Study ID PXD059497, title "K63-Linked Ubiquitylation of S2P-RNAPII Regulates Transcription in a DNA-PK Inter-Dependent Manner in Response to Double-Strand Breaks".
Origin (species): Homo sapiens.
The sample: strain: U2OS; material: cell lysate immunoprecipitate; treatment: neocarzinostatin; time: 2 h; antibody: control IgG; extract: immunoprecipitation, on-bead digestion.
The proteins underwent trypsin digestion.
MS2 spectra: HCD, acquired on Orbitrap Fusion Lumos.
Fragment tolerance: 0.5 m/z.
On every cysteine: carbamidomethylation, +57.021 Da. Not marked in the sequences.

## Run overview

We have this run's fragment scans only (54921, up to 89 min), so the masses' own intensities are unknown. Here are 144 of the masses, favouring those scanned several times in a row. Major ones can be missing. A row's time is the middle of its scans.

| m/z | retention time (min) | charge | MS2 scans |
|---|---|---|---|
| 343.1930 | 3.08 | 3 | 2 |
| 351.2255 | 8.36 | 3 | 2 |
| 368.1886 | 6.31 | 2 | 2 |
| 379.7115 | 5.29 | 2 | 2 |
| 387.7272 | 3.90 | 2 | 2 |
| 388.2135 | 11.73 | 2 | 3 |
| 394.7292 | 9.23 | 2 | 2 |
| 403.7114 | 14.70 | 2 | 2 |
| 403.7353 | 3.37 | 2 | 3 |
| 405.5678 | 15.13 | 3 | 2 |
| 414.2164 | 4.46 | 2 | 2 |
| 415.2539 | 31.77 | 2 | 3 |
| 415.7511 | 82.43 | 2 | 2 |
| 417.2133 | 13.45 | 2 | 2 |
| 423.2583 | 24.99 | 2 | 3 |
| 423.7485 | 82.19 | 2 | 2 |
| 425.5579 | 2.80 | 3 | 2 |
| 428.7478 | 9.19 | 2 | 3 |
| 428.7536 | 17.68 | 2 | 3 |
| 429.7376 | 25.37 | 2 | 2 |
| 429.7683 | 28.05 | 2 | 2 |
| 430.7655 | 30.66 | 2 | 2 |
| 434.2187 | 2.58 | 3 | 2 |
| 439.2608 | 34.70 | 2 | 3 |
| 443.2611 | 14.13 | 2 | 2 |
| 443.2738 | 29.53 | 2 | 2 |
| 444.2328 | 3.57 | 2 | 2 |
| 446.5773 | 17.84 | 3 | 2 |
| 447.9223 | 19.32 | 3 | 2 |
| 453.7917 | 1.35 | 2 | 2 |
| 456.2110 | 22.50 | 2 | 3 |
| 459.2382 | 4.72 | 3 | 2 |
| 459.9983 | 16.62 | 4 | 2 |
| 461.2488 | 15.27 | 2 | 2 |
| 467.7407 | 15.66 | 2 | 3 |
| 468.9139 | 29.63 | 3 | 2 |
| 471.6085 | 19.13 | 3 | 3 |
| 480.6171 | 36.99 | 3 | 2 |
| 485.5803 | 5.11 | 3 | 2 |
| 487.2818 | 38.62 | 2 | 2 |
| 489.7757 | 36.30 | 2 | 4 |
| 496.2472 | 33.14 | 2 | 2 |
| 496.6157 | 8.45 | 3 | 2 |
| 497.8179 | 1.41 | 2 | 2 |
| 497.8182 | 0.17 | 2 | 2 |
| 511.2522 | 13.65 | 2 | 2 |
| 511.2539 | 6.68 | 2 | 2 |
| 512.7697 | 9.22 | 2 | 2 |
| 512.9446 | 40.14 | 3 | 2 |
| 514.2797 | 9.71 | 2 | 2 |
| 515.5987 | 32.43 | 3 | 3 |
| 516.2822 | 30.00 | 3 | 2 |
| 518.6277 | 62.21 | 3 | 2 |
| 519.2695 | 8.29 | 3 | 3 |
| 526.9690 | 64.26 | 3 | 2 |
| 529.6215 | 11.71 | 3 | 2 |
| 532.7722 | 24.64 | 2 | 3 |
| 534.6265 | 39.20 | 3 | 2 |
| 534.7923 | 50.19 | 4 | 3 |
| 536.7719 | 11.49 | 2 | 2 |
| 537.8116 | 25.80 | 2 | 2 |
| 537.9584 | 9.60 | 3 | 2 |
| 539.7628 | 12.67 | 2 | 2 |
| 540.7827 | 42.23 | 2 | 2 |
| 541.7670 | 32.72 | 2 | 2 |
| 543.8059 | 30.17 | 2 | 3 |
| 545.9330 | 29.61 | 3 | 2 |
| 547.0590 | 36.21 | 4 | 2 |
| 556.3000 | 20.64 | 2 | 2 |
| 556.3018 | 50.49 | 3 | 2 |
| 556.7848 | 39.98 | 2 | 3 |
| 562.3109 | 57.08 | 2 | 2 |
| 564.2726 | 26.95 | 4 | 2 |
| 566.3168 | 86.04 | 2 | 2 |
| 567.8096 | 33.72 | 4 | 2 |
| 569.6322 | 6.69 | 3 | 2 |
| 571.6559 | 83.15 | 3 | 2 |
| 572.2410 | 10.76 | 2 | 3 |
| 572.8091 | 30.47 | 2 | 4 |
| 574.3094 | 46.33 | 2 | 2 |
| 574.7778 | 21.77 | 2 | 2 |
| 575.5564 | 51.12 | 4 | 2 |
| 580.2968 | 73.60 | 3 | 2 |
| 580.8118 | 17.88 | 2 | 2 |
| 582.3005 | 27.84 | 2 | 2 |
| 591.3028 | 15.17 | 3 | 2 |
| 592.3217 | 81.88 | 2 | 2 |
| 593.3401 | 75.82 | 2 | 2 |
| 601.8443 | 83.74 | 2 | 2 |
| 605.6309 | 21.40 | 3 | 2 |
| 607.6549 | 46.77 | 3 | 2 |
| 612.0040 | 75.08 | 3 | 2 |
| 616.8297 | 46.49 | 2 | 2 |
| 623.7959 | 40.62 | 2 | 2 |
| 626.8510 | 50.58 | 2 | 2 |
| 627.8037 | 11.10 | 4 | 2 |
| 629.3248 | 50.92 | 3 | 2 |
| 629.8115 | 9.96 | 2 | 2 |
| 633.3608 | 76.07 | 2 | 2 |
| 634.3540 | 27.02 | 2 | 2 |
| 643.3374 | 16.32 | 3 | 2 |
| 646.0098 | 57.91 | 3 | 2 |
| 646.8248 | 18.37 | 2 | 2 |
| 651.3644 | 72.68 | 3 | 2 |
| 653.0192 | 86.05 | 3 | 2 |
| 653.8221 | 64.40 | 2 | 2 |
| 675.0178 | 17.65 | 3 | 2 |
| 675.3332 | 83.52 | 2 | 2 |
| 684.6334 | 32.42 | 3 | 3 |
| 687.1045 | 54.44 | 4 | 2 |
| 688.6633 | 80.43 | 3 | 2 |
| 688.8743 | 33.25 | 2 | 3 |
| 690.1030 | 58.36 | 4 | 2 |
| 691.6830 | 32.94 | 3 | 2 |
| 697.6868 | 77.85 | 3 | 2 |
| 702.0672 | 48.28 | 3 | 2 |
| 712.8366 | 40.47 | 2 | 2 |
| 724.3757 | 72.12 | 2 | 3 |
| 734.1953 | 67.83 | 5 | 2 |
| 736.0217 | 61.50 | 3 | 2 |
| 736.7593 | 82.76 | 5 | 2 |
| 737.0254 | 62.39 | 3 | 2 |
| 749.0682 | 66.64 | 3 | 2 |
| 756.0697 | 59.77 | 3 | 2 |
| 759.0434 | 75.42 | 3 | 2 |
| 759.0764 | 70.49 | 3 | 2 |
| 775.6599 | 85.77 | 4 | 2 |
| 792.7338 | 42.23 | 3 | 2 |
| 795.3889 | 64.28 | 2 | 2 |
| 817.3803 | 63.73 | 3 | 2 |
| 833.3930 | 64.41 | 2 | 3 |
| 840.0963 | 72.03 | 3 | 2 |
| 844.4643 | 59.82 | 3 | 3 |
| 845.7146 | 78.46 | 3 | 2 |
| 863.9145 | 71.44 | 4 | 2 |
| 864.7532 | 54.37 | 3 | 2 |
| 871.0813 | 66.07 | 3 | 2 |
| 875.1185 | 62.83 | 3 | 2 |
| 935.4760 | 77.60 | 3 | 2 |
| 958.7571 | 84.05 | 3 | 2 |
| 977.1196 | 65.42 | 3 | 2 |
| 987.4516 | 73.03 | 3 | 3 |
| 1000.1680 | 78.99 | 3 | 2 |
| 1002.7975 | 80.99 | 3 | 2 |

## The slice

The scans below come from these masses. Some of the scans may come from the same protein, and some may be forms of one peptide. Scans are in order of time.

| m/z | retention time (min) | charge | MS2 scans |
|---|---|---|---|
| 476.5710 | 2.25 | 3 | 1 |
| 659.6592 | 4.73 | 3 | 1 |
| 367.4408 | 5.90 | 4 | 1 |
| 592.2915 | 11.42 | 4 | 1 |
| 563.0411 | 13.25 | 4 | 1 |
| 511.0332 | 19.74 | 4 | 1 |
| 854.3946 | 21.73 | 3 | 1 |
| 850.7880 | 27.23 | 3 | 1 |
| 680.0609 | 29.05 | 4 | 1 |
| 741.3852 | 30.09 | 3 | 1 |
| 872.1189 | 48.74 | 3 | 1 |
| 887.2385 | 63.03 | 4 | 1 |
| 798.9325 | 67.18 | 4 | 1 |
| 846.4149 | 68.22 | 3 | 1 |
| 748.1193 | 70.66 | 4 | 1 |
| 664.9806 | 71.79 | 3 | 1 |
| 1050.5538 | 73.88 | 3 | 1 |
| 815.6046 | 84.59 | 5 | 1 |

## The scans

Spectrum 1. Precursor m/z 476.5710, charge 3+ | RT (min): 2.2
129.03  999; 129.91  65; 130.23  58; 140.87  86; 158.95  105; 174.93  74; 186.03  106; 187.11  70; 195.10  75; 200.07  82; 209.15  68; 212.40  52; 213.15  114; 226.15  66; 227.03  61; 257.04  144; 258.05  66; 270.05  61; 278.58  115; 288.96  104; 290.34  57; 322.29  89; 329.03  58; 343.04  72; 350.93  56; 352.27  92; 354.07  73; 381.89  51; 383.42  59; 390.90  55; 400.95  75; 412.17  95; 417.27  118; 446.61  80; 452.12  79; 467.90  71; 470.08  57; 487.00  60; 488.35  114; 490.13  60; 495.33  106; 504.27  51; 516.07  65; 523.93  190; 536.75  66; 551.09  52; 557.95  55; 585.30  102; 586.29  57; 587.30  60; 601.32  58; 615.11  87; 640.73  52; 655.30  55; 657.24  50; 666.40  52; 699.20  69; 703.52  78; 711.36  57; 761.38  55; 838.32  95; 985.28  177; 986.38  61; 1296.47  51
Candidate: ADAGKDGNNPAKNR (confidence 99%)
From: High mobility group nucleosome-binding domain-containing protein 4 (HMGN4, O00479)
Fragment ions: y1 at 174.93 | y2 at 288.96 | y3 at 417.27 | y3^2 at 209.15 | y4 at 488.35 | y5 at 585.30 | y6 at 699.20 | y9 at 985.28 | b7 at 615.11 | b5-H2O^2 at 213.15 | a2 at 158.95 | y9 isotope at 986.38

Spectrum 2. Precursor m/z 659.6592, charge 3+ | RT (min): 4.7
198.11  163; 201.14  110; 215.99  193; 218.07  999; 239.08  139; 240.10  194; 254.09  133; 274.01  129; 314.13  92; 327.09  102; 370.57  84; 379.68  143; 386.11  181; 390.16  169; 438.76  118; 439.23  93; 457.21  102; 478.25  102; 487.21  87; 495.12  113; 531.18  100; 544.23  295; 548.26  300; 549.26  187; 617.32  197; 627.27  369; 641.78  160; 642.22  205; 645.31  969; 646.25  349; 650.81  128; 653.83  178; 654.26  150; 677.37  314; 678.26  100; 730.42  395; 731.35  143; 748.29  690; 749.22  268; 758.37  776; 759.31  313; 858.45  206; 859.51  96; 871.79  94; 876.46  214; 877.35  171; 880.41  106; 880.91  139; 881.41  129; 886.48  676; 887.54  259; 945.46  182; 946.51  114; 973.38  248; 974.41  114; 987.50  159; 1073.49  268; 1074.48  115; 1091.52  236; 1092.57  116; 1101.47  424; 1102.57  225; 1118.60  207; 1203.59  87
Candidate: NRDASTLQSQKAEGTGDAK (confidence 99%)
From: High mobility group nucleosome-binding domain-containing protein 4 (HMGN4, O00479)
Fragment ions: y2 at 218.07 | y4 at 390.16 | y6 at 548.26 | y7 at 677.37 | y8 at 748.29 | y9 at 876.46 | y9^2 at 438.76 | y11 at 1091.52 | b3 at 386.11 | b4 at 457.21 | b5 at 544.23 | b6 at 645.31 | b7 at 758.37 | b7^2 at 379.68 | b8 at 886.48 | b9 at 973.38 | b9^2 at 487.21 | b10 at 1101.47 | b12^2 at 650.81 | b17^2 at 880.41 | y2-NH3 at 201.14 | y10-NH3 at 987.50 | b2-NH3 at 254.09 | b6-H2O at 627.27 | b12-H2O^2 at 641.78 | a6 at 617.32 | a8 or y9-H2O at 858.45 | y11-H2O or a10 at 1073.49 | prec-H2O^3 at 653.83 | b6 isotope at 646.25 | y7 isotope at 678.26 | y8 isotope at 749.22 | b7 isotope at 759.31 | b8 isotope at 887.54 | b9 isotope at 974.41 | y11 isotope at 1092.57 | b10 isotope at 1102.57

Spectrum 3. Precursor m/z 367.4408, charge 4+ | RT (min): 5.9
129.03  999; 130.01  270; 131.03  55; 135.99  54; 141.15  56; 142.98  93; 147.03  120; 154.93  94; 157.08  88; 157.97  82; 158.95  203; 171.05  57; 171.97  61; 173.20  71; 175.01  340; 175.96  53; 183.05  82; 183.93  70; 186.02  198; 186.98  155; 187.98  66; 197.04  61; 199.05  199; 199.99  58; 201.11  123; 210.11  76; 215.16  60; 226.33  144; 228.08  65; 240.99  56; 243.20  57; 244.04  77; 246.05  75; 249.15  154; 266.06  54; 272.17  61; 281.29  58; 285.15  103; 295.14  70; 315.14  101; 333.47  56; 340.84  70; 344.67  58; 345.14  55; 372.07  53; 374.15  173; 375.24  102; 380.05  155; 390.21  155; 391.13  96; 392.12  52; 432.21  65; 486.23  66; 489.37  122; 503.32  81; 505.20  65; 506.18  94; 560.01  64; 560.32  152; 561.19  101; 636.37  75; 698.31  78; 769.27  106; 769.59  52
Candidate: GKFEDMAKADKAR (confidence 99%)
From: High mobility group protein B1 (HMGB1, P09429)
Fragment ions: y1 at 175.01 | y2 at 246.05 | y3 at 374.15 | y5 at 560.32 | y6^2 at 344.67 | y7^2 at 380.05 | y9^2 at 503.32 | b2 at 186.02 | b7^2 at 390.21 | y1-H2O at 157.08 | y2-H2O at 228.08 | b3-H2O at 315.14

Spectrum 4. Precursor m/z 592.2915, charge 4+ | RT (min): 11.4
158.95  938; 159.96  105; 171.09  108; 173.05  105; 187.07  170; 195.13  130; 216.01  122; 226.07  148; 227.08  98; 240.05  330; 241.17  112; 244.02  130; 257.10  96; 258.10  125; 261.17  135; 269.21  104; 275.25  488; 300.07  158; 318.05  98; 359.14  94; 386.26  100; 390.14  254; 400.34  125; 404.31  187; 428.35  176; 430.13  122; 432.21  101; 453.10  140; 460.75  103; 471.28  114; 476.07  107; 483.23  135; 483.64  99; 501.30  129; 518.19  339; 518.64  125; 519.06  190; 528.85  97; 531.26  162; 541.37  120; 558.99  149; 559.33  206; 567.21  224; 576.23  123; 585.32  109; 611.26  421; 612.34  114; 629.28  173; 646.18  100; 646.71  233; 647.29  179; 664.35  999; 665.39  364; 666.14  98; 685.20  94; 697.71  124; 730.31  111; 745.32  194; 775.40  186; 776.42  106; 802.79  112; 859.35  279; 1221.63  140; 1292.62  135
Candidate: KLGEMWNNTAADDKQPYEKK (confidence 99%)
From: High mobility group protein B1 (HMGB1, P09429)
Fragment ions: y2 at 275.25 | y3 at 404.31 | y4 at 567.21 | y5 at 664.35 | y7^2 at 460.75 | y8^2 at 518.19 | y10 at 1221.63 | y10^2 at 611.26 | y11 at 1292.62 | y11^2 at 646.71 | y12^2 at 697.71 | b4 at 428.35 | b5 at 559.33 | b6 at 745.32 | b7 at 859.35 | b7^2 at 430.13 | y2-H2O at 257.10 | y2-NH3 at 258.10 | y3-H2O at 386.26 | y6-NH3 at 775.40 | b5-H2O or y14^3 at 541.37 | Imm-W at 158.95 | y5 isotope at 665.39 | y6-NH3 isotope at 776.42

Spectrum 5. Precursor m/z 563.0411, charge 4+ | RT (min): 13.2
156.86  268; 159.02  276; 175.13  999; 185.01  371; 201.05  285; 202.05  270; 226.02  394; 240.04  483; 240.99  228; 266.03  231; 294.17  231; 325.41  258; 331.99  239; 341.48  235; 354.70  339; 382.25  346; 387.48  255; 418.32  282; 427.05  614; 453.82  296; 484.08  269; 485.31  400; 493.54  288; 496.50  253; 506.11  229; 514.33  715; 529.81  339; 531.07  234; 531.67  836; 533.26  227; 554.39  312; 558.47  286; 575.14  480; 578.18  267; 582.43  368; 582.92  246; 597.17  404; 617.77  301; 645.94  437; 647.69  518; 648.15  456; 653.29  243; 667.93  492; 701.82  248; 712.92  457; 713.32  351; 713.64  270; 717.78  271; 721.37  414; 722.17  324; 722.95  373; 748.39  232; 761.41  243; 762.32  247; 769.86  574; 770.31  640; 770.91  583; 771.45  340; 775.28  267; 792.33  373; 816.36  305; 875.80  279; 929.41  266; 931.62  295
Candidate: VPQGVQTPFMTHQEHSIRR picked at isotope +1 (confidence 99%)
From: Lysine-specific demethylase 9 (RSBN1, Q5VWQ0)
Fragment ions: y1 at 175.13 | y9^2 at 582.43 | y10^2 at 647.69 | y11^2 at 721.37 | y12^2 at 770.31 | b4 at 382.25 | b12-H2O^2 at 653.29 | prec-H2O^4 at 558.47

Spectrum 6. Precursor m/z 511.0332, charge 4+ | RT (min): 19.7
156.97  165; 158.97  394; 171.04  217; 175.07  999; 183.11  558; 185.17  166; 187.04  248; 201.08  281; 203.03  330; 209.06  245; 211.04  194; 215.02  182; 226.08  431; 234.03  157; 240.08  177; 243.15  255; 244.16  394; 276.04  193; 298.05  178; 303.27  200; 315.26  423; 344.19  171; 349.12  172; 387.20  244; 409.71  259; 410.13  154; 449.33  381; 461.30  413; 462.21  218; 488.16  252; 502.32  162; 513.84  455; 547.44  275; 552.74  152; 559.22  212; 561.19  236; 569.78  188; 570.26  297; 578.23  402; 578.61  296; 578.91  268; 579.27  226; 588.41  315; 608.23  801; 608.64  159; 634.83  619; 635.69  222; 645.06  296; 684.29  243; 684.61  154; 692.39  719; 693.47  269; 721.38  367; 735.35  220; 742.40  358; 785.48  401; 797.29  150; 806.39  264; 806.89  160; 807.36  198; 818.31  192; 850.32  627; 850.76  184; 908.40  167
Candidate: VKAMEVDIEERPKELVR (confidence 99%)
From: Nucleolar protein 16 (NOP16, Q9Y3C1)
Fragment ions: y1 at 175.07 | y3 at 387.20 | y7^2 at 449.33 | y8^2 at 513.84 | y9^2 at 578.23 | y10^2 at 634.83 | y11^2 at 692.39 | y12^2 at 742.40 | y13^2 at 806.39 | b5 at 559.22

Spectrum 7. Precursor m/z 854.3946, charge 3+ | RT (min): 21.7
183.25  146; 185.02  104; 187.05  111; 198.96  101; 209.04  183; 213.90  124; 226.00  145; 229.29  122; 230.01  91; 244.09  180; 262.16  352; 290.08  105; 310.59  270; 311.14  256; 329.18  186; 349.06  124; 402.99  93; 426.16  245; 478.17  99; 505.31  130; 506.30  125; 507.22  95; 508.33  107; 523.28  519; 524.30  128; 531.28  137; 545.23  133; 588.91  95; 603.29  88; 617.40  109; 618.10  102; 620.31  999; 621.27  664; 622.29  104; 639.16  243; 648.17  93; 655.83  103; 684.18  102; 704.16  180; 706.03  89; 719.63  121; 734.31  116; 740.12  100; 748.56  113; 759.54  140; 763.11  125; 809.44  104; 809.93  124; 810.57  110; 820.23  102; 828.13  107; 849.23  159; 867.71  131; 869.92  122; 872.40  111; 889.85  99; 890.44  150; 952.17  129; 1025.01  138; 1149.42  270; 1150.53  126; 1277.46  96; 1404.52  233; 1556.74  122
Candidate: no confident match

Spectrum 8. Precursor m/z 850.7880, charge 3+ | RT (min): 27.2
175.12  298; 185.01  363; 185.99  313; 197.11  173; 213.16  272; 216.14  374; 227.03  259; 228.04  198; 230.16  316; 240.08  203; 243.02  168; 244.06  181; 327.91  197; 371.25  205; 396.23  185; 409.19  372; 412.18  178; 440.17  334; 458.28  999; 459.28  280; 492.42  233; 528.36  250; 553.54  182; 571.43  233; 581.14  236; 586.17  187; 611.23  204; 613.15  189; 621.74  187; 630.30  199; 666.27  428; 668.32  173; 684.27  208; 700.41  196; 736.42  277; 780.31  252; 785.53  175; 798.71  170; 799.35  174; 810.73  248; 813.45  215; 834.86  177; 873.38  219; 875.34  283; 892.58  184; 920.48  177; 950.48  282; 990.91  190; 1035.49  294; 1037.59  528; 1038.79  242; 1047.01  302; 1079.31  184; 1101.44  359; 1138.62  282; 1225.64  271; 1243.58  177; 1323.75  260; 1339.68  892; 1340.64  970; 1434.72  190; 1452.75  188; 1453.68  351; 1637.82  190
Candidate: ISKEILTQGQINSTSGLNKESFR (confidence 99%)
From: Lysine-specific demethylase 9 (RSBN1, Q5VWQ0)
Fragment ions: y1 at 175.12 | y3 at 409.19 | y5 at 666.27 | y6 at 780.31 | y8 at 950.48 | y9 at 1037.59 | y10 at 1138.62 | y11 at 1225.64 | y11^2 at 613.15 | y12 at 1339.68 | y13 at 1452.75 | y15 at 1637.82 | y18^2 at 990.91 | y19^2 at 1047.01 | y22^3 at 813.45 | b4 at 458.28 | b5 at 571.43 | b7 at 785.53 | y13-H2O at 1434.72 | b4-H2O at 440.17 | b4 isotope at 459.28 | y9 isotope at 1038.79

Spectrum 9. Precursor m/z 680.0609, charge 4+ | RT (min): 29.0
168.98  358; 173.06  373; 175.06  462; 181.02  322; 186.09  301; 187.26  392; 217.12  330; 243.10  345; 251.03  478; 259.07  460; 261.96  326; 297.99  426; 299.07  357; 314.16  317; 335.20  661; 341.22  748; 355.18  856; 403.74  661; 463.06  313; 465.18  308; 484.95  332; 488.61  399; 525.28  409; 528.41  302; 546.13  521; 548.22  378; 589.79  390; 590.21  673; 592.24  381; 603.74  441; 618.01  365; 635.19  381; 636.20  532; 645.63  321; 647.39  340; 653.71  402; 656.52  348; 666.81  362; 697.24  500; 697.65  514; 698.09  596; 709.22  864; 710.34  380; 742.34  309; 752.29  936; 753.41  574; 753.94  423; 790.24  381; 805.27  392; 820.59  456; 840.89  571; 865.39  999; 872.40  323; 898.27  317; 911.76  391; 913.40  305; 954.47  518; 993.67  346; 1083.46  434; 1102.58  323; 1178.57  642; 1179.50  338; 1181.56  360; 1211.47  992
Candidate: CTQRYPFEELSQGQQLCKECR (confidence 99%)
From: Protein FAM76B (FAM76B, Q5HYJ3)
Fragment ions: y1 at 175.06 | y2 at 335.20 | y4 at 592.24 | y5 at 752.29 | y6 at 865.39 | y9 at 1178.57 | y10^2 at 653.71 | y11^2 at 697.24 | y12^2 at 753.94 | b2 at 261.96 | b5 at 709.22 | b5^2 at 355.18 | b6^2 at 403.74 | b9 at 1211.47 | b4 or y13^3 at 546.13 | b5 isotope at 710.34 | y5 isotope at 753.41 | y9 isotope at 1179.50

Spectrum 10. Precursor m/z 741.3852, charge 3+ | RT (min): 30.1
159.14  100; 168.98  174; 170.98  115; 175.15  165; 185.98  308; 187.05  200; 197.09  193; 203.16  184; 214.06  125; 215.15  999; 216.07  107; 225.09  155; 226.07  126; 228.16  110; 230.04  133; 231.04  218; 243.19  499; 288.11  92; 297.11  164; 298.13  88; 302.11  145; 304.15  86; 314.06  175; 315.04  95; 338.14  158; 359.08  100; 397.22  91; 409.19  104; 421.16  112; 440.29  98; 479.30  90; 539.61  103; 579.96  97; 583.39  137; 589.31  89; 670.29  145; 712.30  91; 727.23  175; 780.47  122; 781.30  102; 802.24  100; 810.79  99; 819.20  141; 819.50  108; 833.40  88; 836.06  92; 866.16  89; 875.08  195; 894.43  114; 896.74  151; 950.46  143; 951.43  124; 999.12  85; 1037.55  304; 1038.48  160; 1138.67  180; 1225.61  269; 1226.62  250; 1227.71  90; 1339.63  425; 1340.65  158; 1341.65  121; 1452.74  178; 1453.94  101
Relative to scan 8, the neutral mass is about 328.21 Da lighter. Shared peaks include scan 8's y3, y6, y8, y9, y10, y11, y12 and y13. Moved by the same mass: scan 8's b5 to 243.19 (b2 here).
Candidate: EILTQGQINSTSGLNKESFR (confidence 99%)
From: Lysine-specific demethylase 9 (RSBN1, Q5VWQ0)
Fragment ions: y1 at 175.15 | y3 at 409.19 | y6 at 780.47 | y8 at 950.46 | y9 at 1037.55 | y10 at 1138.67 | y11 at 1225.61 | y12 at 1339.63 | y12^2 at 670.29 | y13 at 1452.74 | y13^2 at 727.23 | y15^2 at 819.50 | y16^3 at 589.31 | b2 at 243.19 | y2-H2O at 304.15 | b2-H2O at 225.09 | b3-H2O at 338.14 | a2 at 215.15 | y9 isotope at 1038.48 | y11 isotope at 1226.62 | y12 isotope at 1340.65

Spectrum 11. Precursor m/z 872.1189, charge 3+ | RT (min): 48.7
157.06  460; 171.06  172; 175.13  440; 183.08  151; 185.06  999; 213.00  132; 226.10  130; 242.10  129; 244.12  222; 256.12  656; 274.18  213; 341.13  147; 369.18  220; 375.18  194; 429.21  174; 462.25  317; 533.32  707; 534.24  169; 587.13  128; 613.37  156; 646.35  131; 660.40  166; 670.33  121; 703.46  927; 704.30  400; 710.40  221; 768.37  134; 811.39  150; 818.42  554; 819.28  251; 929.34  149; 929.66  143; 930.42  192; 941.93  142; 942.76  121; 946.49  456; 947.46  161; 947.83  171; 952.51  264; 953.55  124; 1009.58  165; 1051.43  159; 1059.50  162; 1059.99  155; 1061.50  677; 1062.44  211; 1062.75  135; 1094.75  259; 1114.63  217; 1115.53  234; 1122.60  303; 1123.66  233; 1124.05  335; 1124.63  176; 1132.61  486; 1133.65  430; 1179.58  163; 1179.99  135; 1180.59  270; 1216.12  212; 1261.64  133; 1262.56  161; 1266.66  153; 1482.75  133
Candidate: LAALQGRLEGLGSSEADQDGLASTVR (confidence 99%)
From: Cytoskeleton-associated protein 4 (CKAP4, Q07065)
Fragment ions: y1 at 175.13 | y2 at 274.18 | y3 at 375.18 | y4 at 462.25 | y5 at 533.32 | y6 at 646.35 | y7 at 703.46 | y8 at 818.42 | y9 at 946.49 | y10 at 1061.50 | y11 at 1132.61 | y12 at 1261.64 | y21^2 at 1059.50 | y22^2 at 1124.05 | y23^2 at 1180.59 | b2 at 185.06 | b3 at 256.12 | b4 at 369.18 | b7 at 710.40 | b9 at 952.51 | b10 at 1009.58 | b11 at 1122.60 | b12 at 1179.58 | b13 at 1266.66 | b15 at 1482.75 | y11-NH3 at 1115.53 | b16-H2O^2 at 768.37 | y1-H2O or a2 at 157.06 | y22-H2O^2 or y11-H2O at 1114.63 | y5 isotope at 534.24 | y7 isotope at 704.30 | y8 isotope at 819.28 | y9 isotope at 947.46 | b9 isotope at 953.55 | y10 isotope at 1062.44 | y11 isotope at 1133.65

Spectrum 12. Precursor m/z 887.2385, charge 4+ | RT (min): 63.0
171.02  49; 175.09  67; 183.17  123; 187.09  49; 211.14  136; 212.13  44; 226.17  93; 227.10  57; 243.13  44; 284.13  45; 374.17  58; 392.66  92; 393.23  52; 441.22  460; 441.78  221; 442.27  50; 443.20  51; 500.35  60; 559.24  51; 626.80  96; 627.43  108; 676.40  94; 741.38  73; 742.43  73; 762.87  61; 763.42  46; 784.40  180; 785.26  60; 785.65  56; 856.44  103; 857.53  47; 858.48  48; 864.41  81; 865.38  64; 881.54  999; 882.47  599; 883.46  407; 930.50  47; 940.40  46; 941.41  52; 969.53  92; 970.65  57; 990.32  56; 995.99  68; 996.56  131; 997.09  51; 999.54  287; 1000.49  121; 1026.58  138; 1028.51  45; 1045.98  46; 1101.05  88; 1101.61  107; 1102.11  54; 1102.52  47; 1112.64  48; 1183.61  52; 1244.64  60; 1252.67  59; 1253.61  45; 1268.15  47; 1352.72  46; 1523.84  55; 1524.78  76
Candidate: IKREVDDLGPEVGDIKIIPLYSTLPPQQQQR (confidence 99%)
From: ATP-dependent RNA helicase DHX15 (DHX15, O43143)
Fragment ions: y1 at 175.09 | y4 at 559.24 | y6 at 784.40 | y6^2 at 392.66 | y7 at 881.54 | y7^2 at 441.22 | b6 at 741.38 | b7 at 856.44 | b8 at 969.53 | b9 at 1026.58 | b11 at 1252.67 | b12^2 at 676.40 | b14 at 1523.84 | b18^2 at 995.99 | b20^2 at 1101.61 | y7-NH3 at 864.41 | b11^2 or b17^3 at 626.80 | y6 isotope at 785.26 | b7 isotope at 857.53 | y7 isotope at 882.47 | b8 isotope at 970.65 | b11 isotope at 1253.61

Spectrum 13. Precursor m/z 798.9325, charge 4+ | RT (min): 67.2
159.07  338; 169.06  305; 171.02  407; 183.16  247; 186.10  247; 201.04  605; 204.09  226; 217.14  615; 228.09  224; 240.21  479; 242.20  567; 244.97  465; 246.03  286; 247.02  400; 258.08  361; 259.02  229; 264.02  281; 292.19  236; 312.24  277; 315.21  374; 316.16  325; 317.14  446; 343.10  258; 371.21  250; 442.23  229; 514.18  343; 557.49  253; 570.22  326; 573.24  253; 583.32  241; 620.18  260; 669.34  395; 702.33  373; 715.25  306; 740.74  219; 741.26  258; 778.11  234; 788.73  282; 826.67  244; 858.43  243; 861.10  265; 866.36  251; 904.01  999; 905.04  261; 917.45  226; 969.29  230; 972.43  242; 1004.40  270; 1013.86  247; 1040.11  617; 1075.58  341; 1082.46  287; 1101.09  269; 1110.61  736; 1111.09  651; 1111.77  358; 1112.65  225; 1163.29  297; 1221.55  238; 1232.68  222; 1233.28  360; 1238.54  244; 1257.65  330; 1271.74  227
Candidate: VASLEEVPFAAASIGQVHQGLLRDGTEVAVK picked at isotope +1 (confidence 90%)
From: Atypical kinase COQ8B, mitochondrial (COQ8B, Q96D53)
Fragment ions: y3 at 317.14 | y3^2 at 159.07 | y12 at 1257.65 | y19^2 at 1004.40 | y21^2 at 1075.58 | y22^2 at 1110.61 | y22^3 at 740.74 | y24^2 at 1232.68 | b2 at 171.02 | b3 at 258.08 | b4 at 371.21 | b9 at 972.43 | y2-H2O at 228.09 | b17-H2O^2 at 826.67 | y17^2 or b18^2 at 904.01

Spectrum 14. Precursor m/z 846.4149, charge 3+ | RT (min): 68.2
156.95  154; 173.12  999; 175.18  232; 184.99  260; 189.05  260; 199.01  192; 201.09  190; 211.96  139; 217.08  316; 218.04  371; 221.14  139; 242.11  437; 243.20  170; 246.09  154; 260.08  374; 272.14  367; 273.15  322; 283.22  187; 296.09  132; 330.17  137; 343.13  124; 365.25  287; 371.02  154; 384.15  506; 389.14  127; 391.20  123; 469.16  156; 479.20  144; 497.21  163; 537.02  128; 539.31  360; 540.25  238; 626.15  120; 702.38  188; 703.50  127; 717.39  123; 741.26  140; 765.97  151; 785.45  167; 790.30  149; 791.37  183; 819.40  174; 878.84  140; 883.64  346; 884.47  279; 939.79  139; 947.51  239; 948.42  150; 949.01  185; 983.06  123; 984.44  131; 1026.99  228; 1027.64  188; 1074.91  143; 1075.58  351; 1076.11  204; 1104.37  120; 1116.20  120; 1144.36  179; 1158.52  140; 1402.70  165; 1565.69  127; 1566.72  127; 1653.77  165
Candidate: TASEPSAQLSYASTGREFAAFFAK (confidence 90%)
From: Exocyst complex component 4 (EXOC4, Q96A65)
Fragment ions: y2 at 218.04 | y3 at 365.25 | y13 at 1402.70 | y14 at 1565.69 | y16^2 at 883.64 | y17^2 at 947.51 | y18^2 at 983.06 | y19^2 at 1026.99 | y20^2 at 1074.91 | b2 at 173.12 | b3 at 260.08 | b4 at 389.14 | y2-NH3 at 201.09 | b3-H2O at 242.11 | b4-H2O at 371.02 | b7-H2O or y17-H2O^3 at 626.15 | b15-H2O^2 or y20^3 at 717.39 | y14 isotope at 1566.72

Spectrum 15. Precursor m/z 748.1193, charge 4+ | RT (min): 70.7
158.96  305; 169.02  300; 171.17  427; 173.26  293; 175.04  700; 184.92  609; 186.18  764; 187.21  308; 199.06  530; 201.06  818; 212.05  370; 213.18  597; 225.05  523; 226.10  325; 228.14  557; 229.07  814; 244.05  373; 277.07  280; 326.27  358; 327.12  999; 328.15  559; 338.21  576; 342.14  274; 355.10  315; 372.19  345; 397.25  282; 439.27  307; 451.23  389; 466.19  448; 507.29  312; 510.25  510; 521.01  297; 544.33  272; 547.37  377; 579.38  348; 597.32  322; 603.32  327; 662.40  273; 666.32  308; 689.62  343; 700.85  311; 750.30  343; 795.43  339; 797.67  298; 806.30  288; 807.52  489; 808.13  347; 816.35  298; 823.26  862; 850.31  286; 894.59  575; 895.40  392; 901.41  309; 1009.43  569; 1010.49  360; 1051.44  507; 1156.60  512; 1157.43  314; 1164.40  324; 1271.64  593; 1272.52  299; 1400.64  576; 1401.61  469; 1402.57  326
Candidate: SHLGAENNIDLVLNVEDFDVESKFER (confidence 99%)
From: Lipid scramblase CLPTM1L (CLPTM1L, Q96KA5)
Fragment ions: y1 at 175.04 | y3 at 451.23 | y4 at 579.38 | y5 at 666.32 | y8 at 1009.43 | y9 at 1156.60 | y10 at 1271.64 | y11 at 1400.64 | y13^2 at 807.52 | b2 at 225.05 | b3 at 338.21 | b5 at 466.19 | b7^2 at 355.10 | b8 at 823.26 | b10 at 1051.44 | b8-NH3 at 806.30 | y6 or b15^2 at 795.43 | y8 isotope at 1010.49 | y9 isotope at 1157.43 | y10 isotope at 1272.52 | y11 isotope at 1401.61

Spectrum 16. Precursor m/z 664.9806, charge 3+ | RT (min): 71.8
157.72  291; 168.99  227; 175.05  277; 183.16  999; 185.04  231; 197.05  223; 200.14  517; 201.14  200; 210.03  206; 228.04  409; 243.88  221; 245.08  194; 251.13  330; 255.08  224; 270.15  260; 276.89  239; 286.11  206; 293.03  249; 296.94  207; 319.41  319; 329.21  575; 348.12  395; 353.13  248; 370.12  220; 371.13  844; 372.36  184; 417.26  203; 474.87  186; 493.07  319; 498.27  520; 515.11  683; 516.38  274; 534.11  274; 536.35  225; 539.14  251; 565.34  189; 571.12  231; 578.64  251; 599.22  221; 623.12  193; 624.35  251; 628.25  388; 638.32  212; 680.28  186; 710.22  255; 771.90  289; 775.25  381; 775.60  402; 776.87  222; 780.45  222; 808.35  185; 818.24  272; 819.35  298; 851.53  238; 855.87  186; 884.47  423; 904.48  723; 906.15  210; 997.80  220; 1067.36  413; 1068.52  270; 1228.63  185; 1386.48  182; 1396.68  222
Candidate: QVPGTDPACYEFLWGPR (confidence 99%)
From: Melanoma-associated antigen 11 (MAGEA11, P43364)
Fragment ions: y1 at 175.05 | y3 at 329.21 | y4 at 515.11 | y5 at 628.25 | y6 at 775.60 | y7 at 904.48 | y8 at 1067.36 | y8^2 at 534.11 | b2 at 228.04 | b7^2 at 348.12 | y2-NH3 at 255.08 | b2-H2O at 210.03 | b10-H2O^2 at 536.35 | a2 at 200.14 | y8 isotope at 1068.52

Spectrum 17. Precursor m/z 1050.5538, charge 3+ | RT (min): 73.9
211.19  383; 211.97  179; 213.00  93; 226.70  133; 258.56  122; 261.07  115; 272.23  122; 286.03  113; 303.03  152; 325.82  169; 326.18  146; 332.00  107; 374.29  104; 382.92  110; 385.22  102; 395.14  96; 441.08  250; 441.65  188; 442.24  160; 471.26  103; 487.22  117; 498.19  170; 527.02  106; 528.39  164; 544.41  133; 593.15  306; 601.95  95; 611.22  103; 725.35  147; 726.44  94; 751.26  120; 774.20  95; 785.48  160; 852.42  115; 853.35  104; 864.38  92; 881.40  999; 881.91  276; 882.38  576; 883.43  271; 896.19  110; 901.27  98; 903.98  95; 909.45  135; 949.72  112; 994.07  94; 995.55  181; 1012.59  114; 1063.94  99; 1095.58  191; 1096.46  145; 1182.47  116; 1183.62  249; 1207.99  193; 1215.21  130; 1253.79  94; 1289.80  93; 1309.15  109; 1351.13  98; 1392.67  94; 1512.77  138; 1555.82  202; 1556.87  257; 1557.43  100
Candidate: EVDDLGPEVGDIKIIPLYSTLPPQQQ[+0.9840]QR (confidence 45%); alternatively EVDDLGPEVGDIKIIPLYSTLPPQQ[+0.9840]QQR (confidence 20%); alternatively EVDDLGPEVGDIKIIPLYSTLPPQ[+0.9840]QQQR (confidence 20%); alternatively EVDDLGPEVGDIKIIPLYSTLPPQQQQ[+0.9840]R (confidence 5%)
Too few site-determining ions to place the modification firmly.
From: ATP-dependent RNA helicase DHX15 (DHX15, O43143)
Fragment ions (best match): y2 at 303.03 | y6 at 785.48 | y8 at 995.55 | y10 at 1183.62 | y13 at 1556.87 | y17^2 at 1012.59 | y23^2 at 1289.80 | y7-H2O at 864.38 | b2-H2O at 211.19 | b3-H2O at 326.18 | b4-H2O at 441.08 | b6-H2O at 611.22

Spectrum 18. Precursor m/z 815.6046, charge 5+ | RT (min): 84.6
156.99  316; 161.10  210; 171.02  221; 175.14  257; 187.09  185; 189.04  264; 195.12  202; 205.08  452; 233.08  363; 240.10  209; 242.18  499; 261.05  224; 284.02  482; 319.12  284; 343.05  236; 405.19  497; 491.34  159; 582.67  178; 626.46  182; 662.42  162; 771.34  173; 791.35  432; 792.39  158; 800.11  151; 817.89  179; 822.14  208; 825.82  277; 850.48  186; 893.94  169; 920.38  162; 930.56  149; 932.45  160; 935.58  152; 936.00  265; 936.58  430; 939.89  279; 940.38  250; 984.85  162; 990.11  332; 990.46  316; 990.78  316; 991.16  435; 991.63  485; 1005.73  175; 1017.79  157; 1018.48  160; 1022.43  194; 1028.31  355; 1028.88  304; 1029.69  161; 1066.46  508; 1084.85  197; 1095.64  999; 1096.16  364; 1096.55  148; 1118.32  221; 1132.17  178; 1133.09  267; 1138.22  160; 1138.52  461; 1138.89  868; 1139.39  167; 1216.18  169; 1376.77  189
Candidate: STLQTMESDIYTEVRELVSLKQEQQAFKEAADTER (confidence 90%)
From: Cytoskeleton-associated protein 4 (CKAP4, Q07065)
Fragment ions: y1 at 175.14 | y3 at 405.19 | y9 at 1066.46 | y17^2 at 990.11 | y19^2 at 1096.16 | y24^3 at 936.00 | b2 at 189.04 | y1-H2O at 156.99 | b2-H2O at 171.02 | a2 at 161.10 | a8 at 850.48 | y6 or b6 at 662.42 | y7 or b7 at 791.35 | y29^3 or b29^3 at 1138.52

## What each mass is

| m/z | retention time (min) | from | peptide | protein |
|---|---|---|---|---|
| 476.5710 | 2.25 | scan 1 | ADAGKDGNNPAKNR | HMGN4 |
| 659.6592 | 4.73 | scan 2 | NRDASTLQSQKAEGTGDAK | HMGN4 |
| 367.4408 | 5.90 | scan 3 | GKFEDMAKADKAR | HMGB1 |
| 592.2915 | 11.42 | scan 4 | KLGEMWNNTAADDKQPYEKK | HMGB1 |
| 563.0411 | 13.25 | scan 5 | VPQGVQTPFMTHQEHSIRR picked at isotope +1 | RSBN1 |
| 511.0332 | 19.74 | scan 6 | VKAMEVDIEERPKELVR | NOP16 |
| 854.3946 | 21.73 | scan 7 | unknown | - |
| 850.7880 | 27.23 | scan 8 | ISKEILTQGQINSTSGLNKESFR | RSBN1 |
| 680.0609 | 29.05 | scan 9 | CTQRYPFEELSQGQQLCKECR | FAM76B |
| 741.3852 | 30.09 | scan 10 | EILTQGQINSTSGLNKESFR | RSBN1 |
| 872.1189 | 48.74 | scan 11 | LAALQGRLEGLGSSEADQDGLASTVR | CKAP4 |
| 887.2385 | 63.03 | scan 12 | IKREVDDLGPEVGDIKIIPLYSTLPPQQQQR | DHX15 |
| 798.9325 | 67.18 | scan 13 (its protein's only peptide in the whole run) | VASLEEVPFAAASIGQVHQGLLRDGTEVAVK picked at isotope +1 | COQ8B (rests on one peptide) |
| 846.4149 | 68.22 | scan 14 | TASEPSAQLSYASTGREFAAFFAK | EXOC4 |
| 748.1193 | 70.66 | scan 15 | SHLGAENNIDLVLNVEDFDVESKFER | CLPTM1L |
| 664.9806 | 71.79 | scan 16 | QVPGTDPACYEFLWGPR | MAGEA11 |
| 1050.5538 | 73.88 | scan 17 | EVDDLGPEVGDIKIIPLYSTLPPQQQ[+0.9840]QR (site uncertain) | DHX15 |
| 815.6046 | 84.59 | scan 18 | STLQTMESDIYTEVRELVSLKQEQQAFKEAADTER | CKAP4 |

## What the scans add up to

- Scans 1 and 2: 2 peptides of High mobility group nucleosome-binding domain-containing protein 4 (HMGN4, O00479). These scans cover residues 60-90 of its 90 residues.
- Scans 3 and 4: 2 peptides of High mobility group protein B1 (HMGB1, P09429). These scans cover residues 58-70 and 128-147 of its 215 residues.
- Scans 5, 8 and 10: 3 peptides of Lysine-specific demethylase 9 (RSBN1, Q5VWQ0). These scans cover residues 288-310 and 329-347 of its 802 residues.
- Scans 11 and 18: 2 peptides of Cytoskeleton-associated protein 4 (CKAP4, Q07065). These scans cover residues 312-346 and 448-473 of its 602 residues.
- Scans 12 and 17: 2 peptides of ATP-dependent RNA helicase DHX15 (DHX15, O43143). These scans cover residues 369-399 of its 795 residues.